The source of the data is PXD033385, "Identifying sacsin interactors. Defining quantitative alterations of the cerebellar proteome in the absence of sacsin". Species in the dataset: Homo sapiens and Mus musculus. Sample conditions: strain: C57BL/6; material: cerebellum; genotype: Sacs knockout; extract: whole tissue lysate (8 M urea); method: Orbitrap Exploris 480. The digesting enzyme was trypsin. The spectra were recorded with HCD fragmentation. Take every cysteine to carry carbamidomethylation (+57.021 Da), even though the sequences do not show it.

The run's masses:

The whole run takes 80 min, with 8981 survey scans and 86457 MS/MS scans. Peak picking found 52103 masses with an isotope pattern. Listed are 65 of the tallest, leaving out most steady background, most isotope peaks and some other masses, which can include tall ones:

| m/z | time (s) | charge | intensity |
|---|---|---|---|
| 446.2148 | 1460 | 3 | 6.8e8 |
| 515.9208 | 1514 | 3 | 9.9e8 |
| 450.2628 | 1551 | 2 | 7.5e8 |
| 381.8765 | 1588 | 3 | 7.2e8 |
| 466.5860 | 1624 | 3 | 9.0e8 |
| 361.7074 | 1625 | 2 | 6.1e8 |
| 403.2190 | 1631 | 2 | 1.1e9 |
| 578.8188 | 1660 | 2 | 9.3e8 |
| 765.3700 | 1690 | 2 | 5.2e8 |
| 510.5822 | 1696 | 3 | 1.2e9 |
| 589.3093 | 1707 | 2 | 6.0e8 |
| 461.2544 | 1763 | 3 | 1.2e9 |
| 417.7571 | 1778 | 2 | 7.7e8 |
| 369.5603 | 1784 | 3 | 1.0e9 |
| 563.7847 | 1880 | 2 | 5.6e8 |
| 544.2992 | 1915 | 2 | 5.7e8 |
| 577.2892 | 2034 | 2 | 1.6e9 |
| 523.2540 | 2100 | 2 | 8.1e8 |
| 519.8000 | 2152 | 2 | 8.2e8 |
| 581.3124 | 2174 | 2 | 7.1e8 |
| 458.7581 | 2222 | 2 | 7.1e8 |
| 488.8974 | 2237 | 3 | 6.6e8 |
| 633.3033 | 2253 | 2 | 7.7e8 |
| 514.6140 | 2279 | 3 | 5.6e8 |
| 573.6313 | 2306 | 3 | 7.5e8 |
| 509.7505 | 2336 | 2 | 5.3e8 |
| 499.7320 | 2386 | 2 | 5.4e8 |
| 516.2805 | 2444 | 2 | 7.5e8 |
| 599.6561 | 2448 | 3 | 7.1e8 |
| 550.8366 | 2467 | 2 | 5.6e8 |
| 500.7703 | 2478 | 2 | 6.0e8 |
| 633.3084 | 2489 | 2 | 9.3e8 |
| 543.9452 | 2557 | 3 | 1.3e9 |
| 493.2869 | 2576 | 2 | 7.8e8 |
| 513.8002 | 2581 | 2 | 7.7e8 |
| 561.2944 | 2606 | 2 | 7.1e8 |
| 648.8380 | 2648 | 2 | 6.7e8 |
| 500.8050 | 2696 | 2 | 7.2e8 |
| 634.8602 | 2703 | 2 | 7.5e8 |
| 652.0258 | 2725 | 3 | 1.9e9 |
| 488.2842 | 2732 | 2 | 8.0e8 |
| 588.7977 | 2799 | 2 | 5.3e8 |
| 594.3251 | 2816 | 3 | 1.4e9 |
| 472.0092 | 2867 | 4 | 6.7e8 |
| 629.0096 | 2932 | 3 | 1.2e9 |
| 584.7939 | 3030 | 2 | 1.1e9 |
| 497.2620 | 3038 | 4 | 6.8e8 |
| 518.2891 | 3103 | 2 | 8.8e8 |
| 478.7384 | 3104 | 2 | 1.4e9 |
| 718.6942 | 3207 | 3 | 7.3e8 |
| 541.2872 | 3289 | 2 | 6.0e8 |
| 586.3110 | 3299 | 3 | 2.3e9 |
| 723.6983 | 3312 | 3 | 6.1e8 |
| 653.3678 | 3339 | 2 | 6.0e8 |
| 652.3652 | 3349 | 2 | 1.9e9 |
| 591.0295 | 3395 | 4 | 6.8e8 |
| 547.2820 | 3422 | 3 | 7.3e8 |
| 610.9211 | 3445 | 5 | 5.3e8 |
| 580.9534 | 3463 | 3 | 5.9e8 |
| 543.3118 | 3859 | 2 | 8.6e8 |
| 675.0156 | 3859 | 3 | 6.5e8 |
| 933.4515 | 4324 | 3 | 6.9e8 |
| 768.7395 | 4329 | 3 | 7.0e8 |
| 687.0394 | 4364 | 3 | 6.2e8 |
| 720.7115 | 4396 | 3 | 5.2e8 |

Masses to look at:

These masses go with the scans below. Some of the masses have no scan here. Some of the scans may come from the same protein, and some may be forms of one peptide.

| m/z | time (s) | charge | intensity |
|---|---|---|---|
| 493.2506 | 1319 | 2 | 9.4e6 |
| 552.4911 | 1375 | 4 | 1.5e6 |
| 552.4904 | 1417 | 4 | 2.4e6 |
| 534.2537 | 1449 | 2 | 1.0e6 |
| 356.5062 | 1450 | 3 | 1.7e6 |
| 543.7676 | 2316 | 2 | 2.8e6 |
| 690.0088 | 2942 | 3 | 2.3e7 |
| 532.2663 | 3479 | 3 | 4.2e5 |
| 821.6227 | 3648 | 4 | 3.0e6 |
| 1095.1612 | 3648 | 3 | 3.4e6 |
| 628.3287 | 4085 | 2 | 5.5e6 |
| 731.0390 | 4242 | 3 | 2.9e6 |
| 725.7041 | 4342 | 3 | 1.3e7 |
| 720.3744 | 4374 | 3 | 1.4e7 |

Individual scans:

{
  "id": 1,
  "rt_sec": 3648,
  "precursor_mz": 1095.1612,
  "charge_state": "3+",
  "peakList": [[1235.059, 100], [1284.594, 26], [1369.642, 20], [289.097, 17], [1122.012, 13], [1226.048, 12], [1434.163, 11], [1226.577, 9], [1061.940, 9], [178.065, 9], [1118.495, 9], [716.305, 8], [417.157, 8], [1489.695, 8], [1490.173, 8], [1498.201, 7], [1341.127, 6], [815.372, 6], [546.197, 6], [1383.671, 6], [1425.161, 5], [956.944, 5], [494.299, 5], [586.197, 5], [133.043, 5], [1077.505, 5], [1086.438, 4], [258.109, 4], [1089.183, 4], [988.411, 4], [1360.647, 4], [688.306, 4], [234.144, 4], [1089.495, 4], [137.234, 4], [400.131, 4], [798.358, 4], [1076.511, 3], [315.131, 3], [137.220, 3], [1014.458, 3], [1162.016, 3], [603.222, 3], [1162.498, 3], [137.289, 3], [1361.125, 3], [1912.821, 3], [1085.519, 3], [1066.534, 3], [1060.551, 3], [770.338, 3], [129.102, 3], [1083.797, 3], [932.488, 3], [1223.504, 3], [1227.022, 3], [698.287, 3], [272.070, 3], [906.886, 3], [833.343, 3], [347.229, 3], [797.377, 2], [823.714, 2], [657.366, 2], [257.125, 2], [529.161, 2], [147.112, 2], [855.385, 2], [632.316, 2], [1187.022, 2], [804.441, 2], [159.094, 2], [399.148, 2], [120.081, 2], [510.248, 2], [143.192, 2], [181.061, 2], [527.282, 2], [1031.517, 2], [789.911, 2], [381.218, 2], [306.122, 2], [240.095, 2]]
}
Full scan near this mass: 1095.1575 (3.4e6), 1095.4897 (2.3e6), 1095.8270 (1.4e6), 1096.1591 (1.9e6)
What each peak is: 120.081: immonium F | 129.102: y(1)-H2O | 133.043: a(1) | 147.112: y(1) | 159.094: immonium W | 234.144: y(2) | 257.125: QQ internal | 258.109: QE internal | 272.070: b(2)-NH3 | 289.097: b(2) | 315.131: QEG internal | 347.229: y(3) | 399.148: b(3)-H2O | 400.131: b(3)-NH3 | 417.157: b(3) | 494.299: y(4) | 529.161: b(4)-NH3 | 546.197: b(4) | 586.197: b(5)-NH3 | 603.222: b(5) | 657.366: y(5) | 688.306: a(6) | 698.287: b(6)-H2O | 716.305: b(6) | 797.377: b(7)-H2O | 798.358: b(7)-NH3 | 804.441: y(6) | 815.372: b(7) | 932.488: y(7) | 956.944: y(14)++ | 1014.458: y(15)++ | 1060.551: y(8) | 1089.495: precursor-NH3+++ | 1122.012: y(18)++ | 1226.048: y(20)-H2O++ | 1235.059: y(20)++ | 1284.594: y(21)++ | 1341.127: y(22)++ | 1360.647: y(23)-H2O++ | 1361.125: y(23)-NH3++ | 1369.642: y(23)++ | 1383.671: y(10) | 1425.161: y(24)-H2O++ | 1434.163: y(24)++ | 1489.695: y(25)-NH3++ | 1498.201: y(25)++
Rank 1: CQQEGLVPEGSADEERDHWQQFYFLSK
Match probability: 0.99

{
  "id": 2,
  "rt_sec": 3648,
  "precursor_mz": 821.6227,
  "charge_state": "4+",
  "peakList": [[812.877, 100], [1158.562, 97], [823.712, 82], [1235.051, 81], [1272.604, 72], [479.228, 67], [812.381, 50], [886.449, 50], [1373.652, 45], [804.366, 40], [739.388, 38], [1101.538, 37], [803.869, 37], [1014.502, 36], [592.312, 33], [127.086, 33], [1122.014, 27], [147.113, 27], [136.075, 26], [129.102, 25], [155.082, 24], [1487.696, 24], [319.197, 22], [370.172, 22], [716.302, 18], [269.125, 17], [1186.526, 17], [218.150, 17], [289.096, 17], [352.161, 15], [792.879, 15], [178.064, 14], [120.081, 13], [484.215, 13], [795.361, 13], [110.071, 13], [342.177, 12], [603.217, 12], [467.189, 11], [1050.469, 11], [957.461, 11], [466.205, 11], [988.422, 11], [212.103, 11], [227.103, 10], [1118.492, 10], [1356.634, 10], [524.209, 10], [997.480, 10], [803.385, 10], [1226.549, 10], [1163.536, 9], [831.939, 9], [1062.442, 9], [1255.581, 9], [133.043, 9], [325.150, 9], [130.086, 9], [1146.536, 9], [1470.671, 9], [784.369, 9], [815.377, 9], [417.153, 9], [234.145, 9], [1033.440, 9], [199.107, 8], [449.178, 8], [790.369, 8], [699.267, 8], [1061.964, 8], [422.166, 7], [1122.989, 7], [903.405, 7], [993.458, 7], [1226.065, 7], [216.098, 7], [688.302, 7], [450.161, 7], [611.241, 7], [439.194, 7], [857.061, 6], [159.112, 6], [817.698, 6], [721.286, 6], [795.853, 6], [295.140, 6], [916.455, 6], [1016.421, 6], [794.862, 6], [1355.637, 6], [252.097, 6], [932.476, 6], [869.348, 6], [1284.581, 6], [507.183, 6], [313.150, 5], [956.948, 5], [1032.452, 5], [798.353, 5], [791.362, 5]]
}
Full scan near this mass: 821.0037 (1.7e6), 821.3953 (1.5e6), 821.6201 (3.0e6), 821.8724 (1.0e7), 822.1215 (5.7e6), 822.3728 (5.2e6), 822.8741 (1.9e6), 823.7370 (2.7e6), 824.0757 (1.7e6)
The same neutral mass as scan 1, at another charge and at about the same time. Shared peaks include scan 1's b(7), y(1), y(2), y(7), y(14)++, y(18)++, y(20)++ and y(21)++.
What each peak is: 110.071: immonium H | 120.081: immonium F | 129.102: y(1)-H2O | 130.086: y(1)-NH3 | 133.043: a(1) | 136.075: immonium Y | 147.113: y(1) | 216.098: GSA internal | 234.145: y(2) | 289.096: b(2) | 417.153: b(3) | 439.194: QFY internal | 603.217: b(5) | 688.302: a(6) | 699.267: b(6)-NH3 | 716.302: b(6) | 791.362: y(19)+++ | 798.353: b(7)-NH3 | 815.377: b(7) | 823.712: y(20)+++ | 932.476: y(7) | 956.948: y(14)++ | 1122.014: y(18)++ | 1186.526: y(19)++ | 1226.065: y(20)-H2O++ | 1226.549: y(20)-NH3++ | 1235.051: y(20)++ | 1284.581: y(21)++
Rank 1: CQQEGLVPEGSADEERDHWQQFYFLSK
Match probability: 0.90

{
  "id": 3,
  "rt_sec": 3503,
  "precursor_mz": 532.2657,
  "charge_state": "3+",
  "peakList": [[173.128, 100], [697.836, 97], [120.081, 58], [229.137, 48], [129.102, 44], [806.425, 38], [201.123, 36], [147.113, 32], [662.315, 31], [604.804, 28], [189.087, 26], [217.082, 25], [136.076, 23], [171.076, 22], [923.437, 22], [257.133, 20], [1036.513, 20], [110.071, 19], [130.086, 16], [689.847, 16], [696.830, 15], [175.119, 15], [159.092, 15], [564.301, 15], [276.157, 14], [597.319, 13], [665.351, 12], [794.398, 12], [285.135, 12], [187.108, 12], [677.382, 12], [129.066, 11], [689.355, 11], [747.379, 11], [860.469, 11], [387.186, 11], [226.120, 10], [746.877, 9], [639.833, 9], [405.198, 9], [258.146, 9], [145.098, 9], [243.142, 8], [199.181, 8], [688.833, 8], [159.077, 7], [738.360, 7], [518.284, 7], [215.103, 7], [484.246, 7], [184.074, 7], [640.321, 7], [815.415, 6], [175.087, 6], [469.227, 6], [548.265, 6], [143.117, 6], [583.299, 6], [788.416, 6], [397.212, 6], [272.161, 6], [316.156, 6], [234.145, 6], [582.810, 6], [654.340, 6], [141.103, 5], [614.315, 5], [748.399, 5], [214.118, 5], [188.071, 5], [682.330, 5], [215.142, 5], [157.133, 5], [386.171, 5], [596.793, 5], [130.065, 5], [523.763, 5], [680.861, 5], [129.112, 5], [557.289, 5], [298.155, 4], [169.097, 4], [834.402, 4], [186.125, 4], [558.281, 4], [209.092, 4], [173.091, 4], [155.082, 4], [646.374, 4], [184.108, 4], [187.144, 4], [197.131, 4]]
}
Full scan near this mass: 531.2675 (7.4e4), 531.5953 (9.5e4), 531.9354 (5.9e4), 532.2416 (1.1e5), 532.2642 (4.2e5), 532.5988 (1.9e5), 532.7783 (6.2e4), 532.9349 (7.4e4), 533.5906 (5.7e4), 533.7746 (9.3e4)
What each peak is: 120.081: immonium F | 129.102: y(1)-H2O | 130.065: y(2)-NH3++ | 130.086: y(1)-NH3 | 147.113: y(1) | 189.087: a(2) | 217.082: b(2) | 258.146: y(2)-H2O | 276.157: y(2) | 316.156: b(3) | 387.186: y(3)-H2O | 405.198: y(3) | 518.284: y(4) | 582.810: y(9)++ | 640.321: y(10)++ | 654.340: b(6)-H2O | 665.351: y(5) | 680.861: y(11)-H2O++ | 689.847: y(11)++ | 738.360: y(12)-H2O++ | 747.379: y(12)++ | 794.398: y(6) | 923.437: y(7) | 1036.513: y(8)
Rank 1: TDVN(+0.98)KIEEFLEEK
Match probability: 0.95

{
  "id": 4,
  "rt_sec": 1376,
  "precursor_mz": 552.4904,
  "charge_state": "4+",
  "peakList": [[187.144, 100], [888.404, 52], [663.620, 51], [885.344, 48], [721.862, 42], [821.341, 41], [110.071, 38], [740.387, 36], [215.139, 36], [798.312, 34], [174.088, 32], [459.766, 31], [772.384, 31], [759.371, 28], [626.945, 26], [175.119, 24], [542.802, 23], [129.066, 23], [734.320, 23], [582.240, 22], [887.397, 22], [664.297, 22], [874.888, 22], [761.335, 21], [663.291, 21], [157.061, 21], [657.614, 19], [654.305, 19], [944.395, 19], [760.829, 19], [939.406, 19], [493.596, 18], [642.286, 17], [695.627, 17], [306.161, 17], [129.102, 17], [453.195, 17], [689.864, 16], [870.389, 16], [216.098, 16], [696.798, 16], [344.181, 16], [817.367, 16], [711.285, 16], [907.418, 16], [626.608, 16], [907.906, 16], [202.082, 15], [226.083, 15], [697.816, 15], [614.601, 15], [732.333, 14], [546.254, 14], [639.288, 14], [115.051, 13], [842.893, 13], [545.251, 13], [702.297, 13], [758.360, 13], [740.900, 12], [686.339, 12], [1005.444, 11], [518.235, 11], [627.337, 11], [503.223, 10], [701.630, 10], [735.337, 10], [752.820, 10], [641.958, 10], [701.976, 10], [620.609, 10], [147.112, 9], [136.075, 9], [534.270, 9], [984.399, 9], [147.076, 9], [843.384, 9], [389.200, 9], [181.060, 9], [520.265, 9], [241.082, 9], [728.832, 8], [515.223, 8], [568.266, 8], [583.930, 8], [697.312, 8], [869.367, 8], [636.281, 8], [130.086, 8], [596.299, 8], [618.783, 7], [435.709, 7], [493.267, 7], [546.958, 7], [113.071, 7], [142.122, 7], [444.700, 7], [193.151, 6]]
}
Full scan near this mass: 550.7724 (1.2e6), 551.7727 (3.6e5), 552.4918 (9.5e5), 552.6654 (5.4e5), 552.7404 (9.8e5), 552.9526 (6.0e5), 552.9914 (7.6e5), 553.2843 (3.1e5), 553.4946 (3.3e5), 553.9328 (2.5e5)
What each peak is: 110.071: immonium H | 174.088: a(2) | 175.119: y(1) | 202.082: b(2) | 306.161: y(2) | 453.195: y(3) | 545.251: y(13)+++ | 582.240: y(4) | 626.608: y(15)+++ | 626.945: y(15)+++ isotope | 639.288: y(10)++ | 696.798: y(11)++ | 711.285: y(5) | 728.832: y(12)-CH4SO++ | 760.829: y(12)++ | 761.335: y(12)++ isotope | 798.312: y(6) | 817.367: y(13)++ | 821.341: y(7)-CH4SO | 842.893: y(14)-CH4SO++ | 869.367: b(15)-NH3++ | 874.888: y(14)++ | 885.344: y(7) | 939.406: y(15)++ | 984.399: y(8)
Rank 1: NSQEDLQDRHVSSEEM(+15.99)MR
Match probability: 0.65
Other contenders: NSQEDLQDRHVSSEEMM(+15.99)R, probability 0.30
Same sequence; the site is what is uncertain.

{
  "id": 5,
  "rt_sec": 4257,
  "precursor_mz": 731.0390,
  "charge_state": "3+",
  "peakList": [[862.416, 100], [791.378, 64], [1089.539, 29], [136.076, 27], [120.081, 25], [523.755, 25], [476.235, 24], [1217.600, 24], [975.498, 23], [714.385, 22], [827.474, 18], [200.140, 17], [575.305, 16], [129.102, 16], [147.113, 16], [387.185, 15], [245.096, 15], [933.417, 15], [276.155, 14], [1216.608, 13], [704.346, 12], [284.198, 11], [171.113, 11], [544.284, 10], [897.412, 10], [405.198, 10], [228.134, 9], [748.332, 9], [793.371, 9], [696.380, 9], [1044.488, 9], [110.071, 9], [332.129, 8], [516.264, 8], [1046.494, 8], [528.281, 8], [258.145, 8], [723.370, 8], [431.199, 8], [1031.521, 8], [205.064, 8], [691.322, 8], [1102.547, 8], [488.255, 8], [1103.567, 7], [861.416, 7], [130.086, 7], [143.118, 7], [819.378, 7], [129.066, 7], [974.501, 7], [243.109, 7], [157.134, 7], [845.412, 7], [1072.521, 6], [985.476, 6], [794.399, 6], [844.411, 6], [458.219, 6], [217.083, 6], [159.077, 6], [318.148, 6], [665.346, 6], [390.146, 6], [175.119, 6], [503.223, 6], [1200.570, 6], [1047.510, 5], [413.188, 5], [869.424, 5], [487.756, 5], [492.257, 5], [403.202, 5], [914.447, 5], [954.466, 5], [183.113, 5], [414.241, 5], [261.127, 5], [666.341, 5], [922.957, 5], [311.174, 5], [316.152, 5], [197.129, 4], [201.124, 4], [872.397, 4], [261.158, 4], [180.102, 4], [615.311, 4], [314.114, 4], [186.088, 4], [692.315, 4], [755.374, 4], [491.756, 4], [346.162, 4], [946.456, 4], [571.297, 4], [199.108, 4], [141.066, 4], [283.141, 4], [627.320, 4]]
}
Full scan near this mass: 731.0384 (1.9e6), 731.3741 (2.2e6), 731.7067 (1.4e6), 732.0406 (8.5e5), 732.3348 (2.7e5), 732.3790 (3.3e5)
What each peak is: 129.066: GA internal | 129.102: y(1)-H2O | 130.086: y(1)-NH3 | 141.066: AS-H2O internal | 143.118: a(2) | 147.113: y(1) | 159.077: AS internal | 171.113: b(2) | 186.088: AN internal | 200.140: NI-CO internal | 205.064: M(+15.99)G internal | 217.083: SE internal | 228.134: NI internal | 243.109: GAN internal | 245.096: PM(+15.99) internal | 258.145: y(2)-H2O | 261.127: LM(+15.99) internal | 276.155: y(2) | 284.198: b(3) | 314.114: PM(+15.99)S-H2O internal | 316.152: SEV internal | 318.148: LM(+15.99)G internal | 332.129: PM(+15.99)S internal | 387.185: y(3)-H2O | 390.146: M(+15.99)GAN internal | 405.198: y(3) | 431.199: PM(+15.99)SV internal | 458.219: y(4)-H2O | 476.235: y(4) | 488.255: y(9)++ | 528.281: b(5) | 544.284: PM(+15.99)SVL internal | 575.305: y(5) | 615.311: b(6) | 696.380: b(7)-H2O | 704.346: y(6) | 714.385: b(7) | 791.378: y(7) | 827.474: b(8) | 844.411: y(8)-H2O | 845.412: y(8)-H2O isotope | 862.416: y(8) | 897.412: y(17)-NH3++ | 954.466: y(18)++ | 974.501: b(9) | 975.498: y(9) | 1031.521: b(10) | 1072.521: y(10)-NH3 | 1089.539: y(10) | 1102.547: b(11) | 1200.570: y(12)-NH3 | 1216.608: b(12) | 1217.600: y(12)
Rank 1: LGIPM(+15.99)SVLM(+15.99)GANIASEVAEEK
Match probability: 0.99

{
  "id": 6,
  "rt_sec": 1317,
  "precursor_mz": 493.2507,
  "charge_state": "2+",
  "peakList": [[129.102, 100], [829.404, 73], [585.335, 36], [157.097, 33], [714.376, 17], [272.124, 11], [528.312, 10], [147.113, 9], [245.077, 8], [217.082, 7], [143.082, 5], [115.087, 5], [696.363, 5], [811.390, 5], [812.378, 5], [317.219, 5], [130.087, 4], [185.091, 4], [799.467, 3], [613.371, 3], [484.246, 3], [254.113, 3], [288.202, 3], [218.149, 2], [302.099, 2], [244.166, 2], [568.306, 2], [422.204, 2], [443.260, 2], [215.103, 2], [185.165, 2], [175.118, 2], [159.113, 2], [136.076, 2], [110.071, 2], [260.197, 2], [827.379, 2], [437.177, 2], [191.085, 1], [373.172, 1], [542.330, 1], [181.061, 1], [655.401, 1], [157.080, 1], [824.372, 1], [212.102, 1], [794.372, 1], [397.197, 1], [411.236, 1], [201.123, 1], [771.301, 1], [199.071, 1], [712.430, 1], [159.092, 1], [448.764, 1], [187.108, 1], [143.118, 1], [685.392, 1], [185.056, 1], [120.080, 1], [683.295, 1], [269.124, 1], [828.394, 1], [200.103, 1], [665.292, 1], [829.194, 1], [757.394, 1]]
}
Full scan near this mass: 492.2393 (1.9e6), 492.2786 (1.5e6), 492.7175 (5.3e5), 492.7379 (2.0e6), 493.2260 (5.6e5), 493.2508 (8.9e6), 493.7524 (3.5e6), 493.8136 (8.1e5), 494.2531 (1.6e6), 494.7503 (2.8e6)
What each peak is: 129.102: a(2) | 130.087: y(1)-NH3 | 147.113: y(1) | 157.097: b(2) | 187.108: VD-CO internal | 212.102: PN internal | 215.103: VD internal | 217.082: DE-CO internal | 245.077: DE internal | 254.113: b(3)-H2O | 260.197: y(2) | 269.124: GPN internal | 272.124: b(3) | 302.099: DEG internal | 317.219: y(3) | 484.246: precursor-H2O++ | 528.312: y(5) | 568.306: y(6)-NH3 | 585.335: y(6) | 696.363: y(7)-H2O | 714.376: y(7) | 811.390: y(8)-H2O | 812.378: y(8)-NH3 | 829.404: y(8)
Rank 1: GVDEGPNGLK
Match probability: 0.99
Probable co-eluting peptide: SPSVAVAQPK, 2+, precursor 492.28. Ions: 185.091: b(2) | 244.166: y(2) | 443.260: y(4) | 542.330: y(5) | 712.430: y(7) | 799.467: y(8)

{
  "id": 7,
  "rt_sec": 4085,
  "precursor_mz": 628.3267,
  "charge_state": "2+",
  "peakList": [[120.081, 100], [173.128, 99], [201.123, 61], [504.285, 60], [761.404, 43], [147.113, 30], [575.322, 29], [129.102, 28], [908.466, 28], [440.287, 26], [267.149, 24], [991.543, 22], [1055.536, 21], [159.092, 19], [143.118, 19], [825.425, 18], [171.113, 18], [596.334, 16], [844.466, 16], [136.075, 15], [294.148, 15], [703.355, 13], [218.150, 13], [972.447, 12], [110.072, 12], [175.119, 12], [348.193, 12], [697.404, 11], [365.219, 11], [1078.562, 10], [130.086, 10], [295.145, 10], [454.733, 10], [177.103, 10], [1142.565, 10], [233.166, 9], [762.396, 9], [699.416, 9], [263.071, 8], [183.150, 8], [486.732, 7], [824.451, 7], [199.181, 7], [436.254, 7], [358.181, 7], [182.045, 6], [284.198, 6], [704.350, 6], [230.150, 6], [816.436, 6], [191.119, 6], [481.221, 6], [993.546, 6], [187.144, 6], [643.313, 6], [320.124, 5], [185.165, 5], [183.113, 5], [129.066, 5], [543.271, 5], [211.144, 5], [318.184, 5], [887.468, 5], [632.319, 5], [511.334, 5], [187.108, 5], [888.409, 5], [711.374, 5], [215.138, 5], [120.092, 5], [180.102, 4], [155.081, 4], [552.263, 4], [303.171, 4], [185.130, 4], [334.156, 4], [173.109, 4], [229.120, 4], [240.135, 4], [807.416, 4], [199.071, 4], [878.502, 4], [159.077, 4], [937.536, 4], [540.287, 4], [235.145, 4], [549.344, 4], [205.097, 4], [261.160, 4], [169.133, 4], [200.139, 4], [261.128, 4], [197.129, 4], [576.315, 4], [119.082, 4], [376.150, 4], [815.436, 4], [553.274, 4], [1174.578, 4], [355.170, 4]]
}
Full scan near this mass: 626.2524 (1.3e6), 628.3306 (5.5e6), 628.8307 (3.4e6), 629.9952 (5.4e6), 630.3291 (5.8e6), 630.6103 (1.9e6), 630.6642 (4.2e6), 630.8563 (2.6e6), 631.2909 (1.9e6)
What each peak is: 120.081: immonium F | 129.102: y(1)-H2O | 130.086: y(1)-NH3 | 143.118: a(2) | 147.113: y(1) | 171.113: b(2) | 200.139: y(2)-H2O | 201.123: y(2)-NH3 | 218.150: y(2) | 284.198: b(3) | 348.193: y(3)-NH3 | 365.219: y(3) | 436.254: y(4) | 486.732: y(8)++ | 543.271: y(9)++ | 549.344: y(5) | 972.447: y(8) | 1142.565: y(10)
Rank 1: LGLM(+31.99)EMIAFAK
Match probability: 0.60
Other contenders: LGLMEM(+31.99)IAFAK, probability 0.30
Same sequence; the site is what is uncertain.
Probable co-eluting peptide: TVFFWAPIM(+15.99)K, 2+, precursor 628.33. Ions: 294.148: y(2) | 504.285: y(4) | 575.322: y(5) | 761.404: y(6) | 908.466: y(7) | 1055.536: y(8)

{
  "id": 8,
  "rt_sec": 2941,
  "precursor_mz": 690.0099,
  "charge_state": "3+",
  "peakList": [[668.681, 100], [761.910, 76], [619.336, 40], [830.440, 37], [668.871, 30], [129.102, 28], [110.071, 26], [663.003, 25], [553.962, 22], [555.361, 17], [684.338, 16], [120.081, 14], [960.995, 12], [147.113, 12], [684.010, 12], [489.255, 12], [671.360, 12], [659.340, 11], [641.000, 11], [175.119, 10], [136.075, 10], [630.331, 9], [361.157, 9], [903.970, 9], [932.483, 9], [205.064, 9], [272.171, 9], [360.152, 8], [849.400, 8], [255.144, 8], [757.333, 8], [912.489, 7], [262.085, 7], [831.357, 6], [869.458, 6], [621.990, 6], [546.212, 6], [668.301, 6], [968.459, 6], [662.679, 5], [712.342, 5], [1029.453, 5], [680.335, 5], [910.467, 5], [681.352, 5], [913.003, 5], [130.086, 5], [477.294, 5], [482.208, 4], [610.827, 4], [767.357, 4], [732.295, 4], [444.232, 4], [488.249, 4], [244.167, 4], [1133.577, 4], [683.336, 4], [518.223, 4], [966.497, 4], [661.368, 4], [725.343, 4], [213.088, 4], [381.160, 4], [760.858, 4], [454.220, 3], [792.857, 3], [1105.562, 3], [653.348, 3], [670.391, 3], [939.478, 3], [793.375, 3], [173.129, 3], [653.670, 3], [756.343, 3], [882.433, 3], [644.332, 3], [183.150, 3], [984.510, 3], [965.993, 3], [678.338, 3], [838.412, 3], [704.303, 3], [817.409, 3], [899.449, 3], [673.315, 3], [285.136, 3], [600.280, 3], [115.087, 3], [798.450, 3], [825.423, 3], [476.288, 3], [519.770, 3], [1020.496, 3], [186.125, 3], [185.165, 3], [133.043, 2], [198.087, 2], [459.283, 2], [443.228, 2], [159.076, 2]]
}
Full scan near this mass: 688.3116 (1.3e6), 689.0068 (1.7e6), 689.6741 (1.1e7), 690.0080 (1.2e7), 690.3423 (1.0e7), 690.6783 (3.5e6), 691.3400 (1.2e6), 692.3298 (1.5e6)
What each peak is: 110.071: immonium H | 120.081: immonium F | 175.119: y(1) | 186.125: y(3)++ | 198.087: b(3)-CH4SO | 205.064: b(2) | 255.144: y(2)-NH3 | 262.085: b(3) | 272.171: y(2) | 285.136: FH internal | 546.212: b(5) | 555.361: y(5) | 600.280: b(10)++ | 610.827: y(11)-NH3++ | 619.336: y(11)++ | 621.990: y(16)+++ | 641.000: y(17)+++ | 668.681: precursor-CH4SO+++ | 668.871: y(12)++ | 670.391: y(6) | 684.010: precursor-H2O+++ | 684.338: precursor-NH3+++ | 732.295: b(6) | 757.333: b(13)++ | 761.910: y(13)++ | 767.357: b(7)-CH4SO | 792.857: b(14)++ | 798.450: y(7) | 830.440: y(14)++ | 831.357: b(7) | 849.400: b(15)++ | 903.970: y(15)++ | 932.483: y(16)++ | 960.995: y(17)++ | 966.497: y(9)-H2O | 984.510: y(9)
Rank 1: M(+15.99)GGFHWVPRDAQDALVPR
Match probability: 0.99

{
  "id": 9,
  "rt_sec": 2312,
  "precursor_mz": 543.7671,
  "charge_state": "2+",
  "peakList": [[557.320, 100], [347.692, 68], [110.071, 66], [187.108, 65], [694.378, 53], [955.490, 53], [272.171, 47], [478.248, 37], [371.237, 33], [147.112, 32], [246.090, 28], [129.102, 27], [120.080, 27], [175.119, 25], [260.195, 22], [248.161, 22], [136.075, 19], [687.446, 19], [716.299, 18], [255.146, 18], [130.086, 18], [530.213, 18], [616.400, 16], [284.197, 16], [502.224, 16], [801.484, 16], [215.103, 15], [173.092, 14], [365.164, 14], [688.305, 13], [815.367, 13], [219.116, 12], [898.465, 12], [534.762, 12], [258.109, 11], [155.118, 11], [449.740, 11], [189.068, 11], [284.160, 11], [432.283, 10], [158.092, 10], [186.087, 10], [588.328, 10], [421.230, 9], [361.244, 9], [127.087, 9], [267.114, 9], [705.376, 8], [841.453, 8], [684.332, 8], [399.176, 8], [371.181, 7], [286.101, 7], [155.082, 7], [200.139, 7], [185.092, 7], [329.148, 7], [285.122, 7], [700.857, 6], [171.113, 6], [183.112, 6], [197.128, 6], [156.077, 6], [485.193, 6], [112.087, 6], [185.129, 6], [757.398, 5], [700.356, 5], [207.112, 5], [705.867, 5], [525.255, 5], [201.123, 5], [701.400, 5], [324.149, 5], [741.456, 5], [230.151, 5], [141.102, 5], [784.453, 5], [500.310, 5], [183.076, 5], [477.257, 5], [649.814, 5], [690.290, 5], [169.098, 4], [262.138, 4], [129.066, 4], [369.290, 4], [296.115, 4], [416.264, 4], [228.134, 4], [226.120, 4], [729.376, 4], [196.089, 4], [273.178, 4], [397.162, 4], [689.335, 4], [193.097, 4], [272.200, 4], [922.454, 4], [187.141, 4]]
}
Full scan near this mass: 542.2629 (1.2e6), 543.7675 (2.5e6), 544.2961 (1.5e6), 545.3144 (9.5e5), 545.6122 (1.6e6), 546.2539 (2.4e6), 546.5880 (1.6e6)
What each peak is: 110.071: immonium H | 112.087: immonium R-NH3 | 120.080: immonium F | 158.092: y(1)-NH3 | 175.119: y(1) | 189.068: b(2) | 197.128: VP internal | 246.090: b(3) | 255.146: y(2)-NH3 | 272.171: y(2) | 347.692: y(5)++ | 371.237: y(3) | 399.176: b(7)-H2O++ | 421.230: y(6)++ | 449.740: y(7)++ | 478.248: y(8)++ | 502.224: a(5) | 530.213: b(5) | 534.762: precursor-H2O++ | 557.320: y(4) | 688.305: a(6) | 694.378: y(5) | 716.299: b(6) | 815.367: b(7) | 841.453: y(6) | 898.465: y(7) | 955.490: y(8)
Rank 1: MGGFHWVPR
Match probability: 0.99

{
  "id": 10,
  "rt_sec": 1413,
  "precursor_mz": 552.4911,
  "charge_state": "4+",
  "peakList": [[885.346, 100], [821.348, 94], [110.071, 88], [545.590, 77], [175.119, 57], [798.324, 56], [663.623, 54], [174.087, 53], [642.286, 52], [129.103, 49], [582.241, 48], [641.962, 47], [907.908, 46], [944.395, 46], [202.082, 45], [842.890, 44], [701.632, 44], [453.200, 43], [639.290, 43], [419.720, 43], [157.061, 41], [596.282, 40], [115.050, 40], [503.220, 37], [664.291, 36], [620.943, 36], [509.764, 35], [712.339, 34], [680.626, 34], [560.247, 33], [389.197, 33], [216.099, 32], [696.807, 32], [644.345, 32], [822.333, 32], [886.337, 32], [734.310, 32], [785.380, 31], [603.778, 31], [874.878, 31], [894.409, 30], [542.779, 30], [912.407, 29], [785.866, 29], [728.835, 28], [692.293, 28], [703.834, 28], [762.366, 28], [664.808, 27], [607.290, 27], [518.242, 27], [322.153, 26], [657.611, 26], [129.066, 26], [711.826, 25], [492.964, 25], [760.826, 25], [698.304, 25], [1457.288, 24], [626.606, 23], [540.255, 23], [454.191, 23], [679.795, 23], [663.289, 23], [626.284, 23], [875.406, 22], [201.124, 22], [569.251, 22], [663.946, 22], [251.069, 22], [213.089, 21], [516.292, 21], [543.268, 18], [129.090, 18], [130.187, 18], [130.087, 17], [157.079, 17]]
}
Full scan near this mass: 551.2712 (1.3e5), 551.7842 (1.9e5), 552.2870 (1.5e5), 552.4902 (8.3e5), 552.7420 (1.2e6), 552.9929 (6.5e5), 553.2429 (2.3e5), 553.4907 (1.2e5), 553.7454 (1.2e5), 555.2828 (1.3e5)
What each peak is: 110.071: immonium H | 174.087: a(2) | 175.119: y(1) | 202.082: b(2) | 322.153: y(2) | 389.197: y(3)-CH4SO | 453.200: y(3) | 518.242: y(4)-CH4SO | 582.241: y(4) | 607.290: y(10)-CH4SO++ | 626.606: y(15)+++ | 639.290: y(10)++ | 664.808: y(11)-CH4SO++ | 696.807: y(11)++ | 698.304: y(17)+++ | 728.835: y(12)-CH4SO++ | 734.310: y(6)-CH4SO | 760.826: y(12)++ | 798.324: y(6) | 821.348: y(7)-CH4SO | 842.890: y(14)-CH4SO++ | 874.878: y(14)++ | 885.346: y(7)
Rank 1: NSQEDLQDRHVSSEEMM(+15.99)R
Match probability: 0.80
Other contenders: NSQEDLQDRHVSSEEM(+15.99)MR, probability 0.15
Same sequence; the site is what is uncertain.

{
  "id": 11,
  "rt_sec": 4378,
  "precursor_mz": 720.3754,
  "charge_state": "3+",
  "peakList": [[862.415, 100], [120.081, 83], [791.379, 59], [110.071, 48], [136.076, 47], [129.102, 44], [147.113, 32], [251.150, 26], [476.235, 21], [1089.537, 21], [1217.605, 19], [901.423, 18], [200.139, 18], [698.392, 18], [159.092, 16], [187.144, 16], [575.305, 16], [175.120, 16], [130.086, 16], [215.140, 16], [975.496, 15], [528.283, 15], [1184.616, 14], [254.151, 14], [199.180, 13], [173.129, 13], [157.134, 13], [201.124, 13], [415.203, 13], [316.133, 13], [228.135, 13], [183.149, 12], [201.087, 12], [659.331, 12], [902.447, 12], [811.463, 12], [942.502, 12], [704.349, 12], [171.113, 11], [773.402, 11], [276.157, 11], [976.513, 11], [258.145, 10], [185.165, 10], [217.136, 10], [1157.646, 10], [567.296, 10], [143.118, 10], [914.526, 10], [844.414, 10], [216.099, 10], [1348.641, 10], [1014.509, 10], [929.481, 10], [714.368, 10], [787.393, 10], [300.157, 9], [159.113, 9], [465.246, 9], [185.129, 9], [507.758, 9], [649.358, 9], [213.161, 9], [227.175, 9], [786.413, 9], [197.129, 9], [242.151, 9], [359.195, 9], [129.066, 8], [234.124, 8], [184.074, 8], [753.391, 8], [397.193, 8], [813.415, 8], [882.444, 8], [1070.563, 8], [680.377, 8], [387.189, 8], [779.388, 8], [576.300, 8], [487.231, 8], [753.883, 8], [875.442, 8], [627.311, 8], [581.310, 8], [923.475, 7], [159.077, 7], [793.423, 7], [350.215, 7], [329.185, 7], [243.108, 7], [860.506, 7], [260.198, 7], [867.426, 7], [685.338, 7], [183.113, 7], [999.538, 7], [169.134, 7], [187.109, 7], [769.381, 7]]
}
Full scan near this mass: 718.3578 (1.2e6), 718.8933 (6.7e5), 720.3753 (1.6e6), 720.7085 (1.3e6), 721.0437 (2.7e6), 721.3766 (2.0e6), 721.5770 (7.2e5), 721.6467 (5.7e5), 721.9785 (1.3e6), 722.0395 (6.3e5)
Relative to scan 5, this peptide measures about 31.99 Da lighter. Recurring here: that scan's y(4), y(5), y(6), y(7), y(8), y(9), y(10) and y(12). Moved by the same mass: that scan's b(9) to 942.502, b(10) to 999.538, b(11) to 1070.563, b(12) to 1184.616.
What each peak is: 129.102: y(1)-H2O | 130.086: y(1)-NH3 | 143.118: a(2) | 147.113: y(1) | 171.113: b(2) | 243.108: GAN internal | 258.145: y(2)-H2O | 276.157: y(2) | 300.157: EVA internal | 316.133: PMS internal | 387.189: y(3)-H2O | 415.203: PMSV internal | 476.235: y(4) | 528.283: PMSVL internal | 575.305: y(5) | 581.310: b(6)-H2O | 680.377: b(7)-H2O | 698.392: b(7) | 704.349: y(6) | 714.368: precursor-H2O+++ | 791.379: y(7) | 811.463: b(8) | 844.414: y(8)-H2O | 862.415: y(8) | 942.502: b(9) | 975.496: y(9) | 999.538: b(10) | 1014.509: y(20)-H2O++ | 1070.563: b(11) | 1089.537: y(10) | 1184.616: b(12) | 1217.605: y(12) | 1348.641: y(13)
Rank 1: LGIPMSVLMGANIASEVAEEK
Match probability: 0.99

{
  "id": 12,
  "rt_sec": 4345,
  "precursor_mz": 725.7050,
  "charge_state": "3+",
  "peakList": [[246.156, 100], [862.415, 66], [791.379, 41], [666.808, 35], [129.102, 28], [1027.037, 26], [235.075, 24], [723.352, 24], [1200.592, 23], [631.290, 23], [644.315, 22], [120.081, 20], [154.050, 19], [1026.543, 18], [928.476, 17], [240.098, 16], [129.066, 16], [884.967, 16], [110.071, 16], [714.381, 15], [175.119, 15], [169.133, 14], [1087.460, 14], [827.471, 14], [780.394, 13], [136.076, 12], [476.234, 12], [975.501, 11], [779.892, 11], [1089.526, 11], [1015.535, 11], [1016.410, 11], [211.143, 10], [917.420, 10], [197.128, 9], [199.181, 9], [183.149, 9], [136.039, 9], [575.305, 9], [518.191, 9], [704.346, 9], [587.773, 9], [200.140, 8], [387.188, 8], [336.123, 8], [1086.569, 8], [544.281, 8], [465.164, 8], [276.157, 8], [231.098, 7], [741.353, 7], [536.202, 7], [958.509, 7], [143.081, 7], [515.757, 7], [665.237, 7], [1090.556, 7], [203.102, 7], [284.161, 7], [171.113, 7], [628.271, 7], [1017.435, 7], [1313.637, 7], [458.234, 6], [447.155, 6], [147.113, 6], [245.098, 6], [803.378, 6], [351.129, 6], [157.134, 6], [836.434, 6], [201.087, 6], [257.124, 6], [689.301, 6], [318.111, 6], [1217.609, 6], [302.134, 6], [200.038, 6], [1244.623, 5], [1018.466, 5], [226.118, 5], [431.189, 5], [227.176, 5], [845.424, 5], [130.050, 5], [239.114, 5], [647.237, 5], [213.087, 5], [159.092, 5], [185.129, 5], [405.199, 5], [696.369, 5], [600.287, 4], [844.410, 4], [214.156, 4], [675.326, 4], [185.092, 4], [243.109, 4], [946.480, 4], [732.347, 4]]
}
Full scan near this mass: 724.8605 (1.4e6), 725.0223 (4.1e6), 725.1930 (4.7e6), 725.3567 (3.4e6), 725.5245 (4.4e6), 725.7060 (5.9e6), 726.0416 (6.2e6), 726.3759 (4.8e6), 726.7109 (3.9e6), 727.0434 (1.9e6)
Compared with scan 5, this peptide measures about 16.00 Da lighter. Recurring here: that scan's y(3), y(4), y(5), y(6), y(7), y(8), y(9) and y(12). Shifted by that mass: scan 5's b(9) to 958.509, b(10) to 1015.535, b(11) to 1086.569.
What each peak is: 129.102: y(1)-H2O | 147.113: y(1) | 171.113: b(2) | 203.102: y(3)++ | 243.109: GAN internal | 276.157: y(2) | 387.188: y(3)-H2O | 405.199: y(3) | 476.234: y(4) | 544.281: PM(+15.99)SVL internal | 575.305: y(5) | 696.369: b(7)-H2O | 704.346: y(6) | 714.381: b(7) | 791.379: y(7) | 827.471: b(8) | 844.410: y(8)-H2O | 862.415: y(8) | 958.509: b(9) | 975.501: y(9) | 1015.535: b(10) | 1086.569: b(11) | 1217.609: y(12)
Rank 1: LGIPM(+15.99)SVLMGANIASEVAEEK
Match probability: 0.99

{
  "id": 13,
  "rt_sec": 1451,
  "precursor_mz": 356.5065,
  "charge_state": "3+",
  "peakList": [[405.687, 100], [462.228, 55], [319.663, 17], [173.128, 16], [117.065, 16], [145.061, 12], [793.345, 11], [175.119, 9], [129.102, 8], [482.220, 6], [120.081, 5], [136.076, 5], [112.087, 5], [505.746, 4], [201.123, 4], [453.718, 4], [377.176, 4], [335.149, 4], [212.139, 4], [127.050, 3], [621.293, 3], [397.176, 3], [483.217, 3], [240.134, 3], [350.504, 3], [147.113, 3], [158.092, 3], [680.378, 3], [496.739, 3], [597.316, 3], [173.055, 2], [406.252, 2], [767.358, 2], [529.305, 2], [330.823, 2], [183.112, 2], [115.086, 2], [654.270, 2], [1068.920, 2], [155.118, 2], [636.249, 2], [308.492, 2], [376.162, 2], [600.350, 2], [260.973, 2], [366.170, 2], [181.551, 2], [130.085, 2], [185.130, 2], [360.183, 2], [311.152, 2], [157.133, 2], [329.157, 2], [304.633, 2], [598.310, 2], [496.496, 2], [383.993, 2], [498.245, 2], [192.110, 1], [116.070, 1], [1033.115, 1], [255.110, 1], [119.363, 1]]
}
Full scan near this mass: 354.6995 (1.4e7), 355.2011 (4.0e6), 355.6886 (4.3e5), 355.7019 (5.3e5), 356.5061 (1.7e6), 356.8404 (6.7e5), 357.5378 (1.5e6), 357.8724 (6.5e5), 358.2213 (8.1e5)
What each peak is: 112.087: immonium R-NH3 | 117.065: a(2) | 120.081: immonium F | 127.050: b(2)-H2O | 145.061: b(2) | 158.092: y(1)-NH3 | 173.055: GD internal | 173.128: SL-CO internal | 175.119: y(1) | 183.112: SL-H2O internal | 201.123: SL internal | 240.134: b(3)-H2O | 311.152: y(4)-NH3++ | 319.663: y(4)++ | 329.157: GDR internal | 335.149: y(2) | 350.504: precursor-H2O+++ | 377.176: y(5)++ | 397.176: y(6)-NH3++ | 405.687: y(6)++ | 453.718: y(7)-NH3++ | 462.228: y(7)++ | 482.220: y(3) | 496.739: y(8)-H2O++ | 505.746: y(8)++ | 621.293: y(4)-NH3 | 793.345: y(6)-NH3
Rank 1: GSLGDRFCR
Match probability: 0.99

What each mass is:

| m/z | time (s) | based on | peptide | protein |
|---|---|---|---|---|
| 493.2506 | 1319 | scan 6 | GVDEGPNGLK | Gpd1 |
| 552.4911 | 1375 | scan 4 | NSQEDLQDRHVSSEEM(+15.99)MR (site uncertain) | Tceal3 (or a close relative) |
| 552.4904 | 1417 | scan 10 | NSQEDLQDRHVSSEEMM(+15.99)R (site uncertain) | Tceal3 (or a close relative) |
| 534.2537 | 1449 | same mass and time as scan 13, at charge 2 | GSLGDRFCR | Phyhip |
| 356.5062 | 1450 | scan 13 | GSLGDRFCR | Phyhip |
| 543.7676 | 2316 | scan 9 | MGGFHWVPR | Tceal3 (or a close relative) |
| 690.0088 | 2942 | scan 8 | M(+15.99)GGFHWVPRDAQDALVPR | Tceal3 (or a close relative) |
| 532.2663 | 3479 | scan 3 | TDVN(+0.98)KIEEFLEEK | Clic6 |
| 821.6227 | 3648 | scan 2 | CQQEGLVPEGSADEERDHWQQFYFLSK | Fbxo2 |
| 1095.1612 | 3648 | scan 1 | CQQEGLVPEGSADEERDHWQQFYFLSK | Fbxo2 |
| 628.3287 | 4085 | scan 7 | LGLM(+31.99)EMIAFAK (site uncertain) | Gpd1 (or a close relative) |
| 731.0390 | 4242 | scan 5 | LGIPM(+15.99)SVLM(+15.99)GANIASEVAEEK | Gpd1 |
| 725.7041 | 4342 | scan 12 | LGIPM(+15.99)SVLMGANIASEVAEEK | Gpd1 |
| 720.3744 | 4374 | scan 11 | LGIPMSVLMGANIASEVAEEK | Gpd1 |

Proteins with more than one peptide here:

- Scans 4, 8, 9 and 10: 3 peptides of Transcription elongation factor A protein-like 3 (Tceal3, Q8R0A5). These scans cover residues 123-140 and 158-175 of its 200 residues. Each could also come from a close relative.
- Scans 5, 6, 7, 11 and 12: 3 peptides of Glycerol-3-phosphate dehydrogenase [NAD(+)], cytoplasmic (Gpd1, P13707). These scans cover residues 121-130, 140-160 and 230-240 of its 349 residues. 1 of the peptides could also come from a close relative.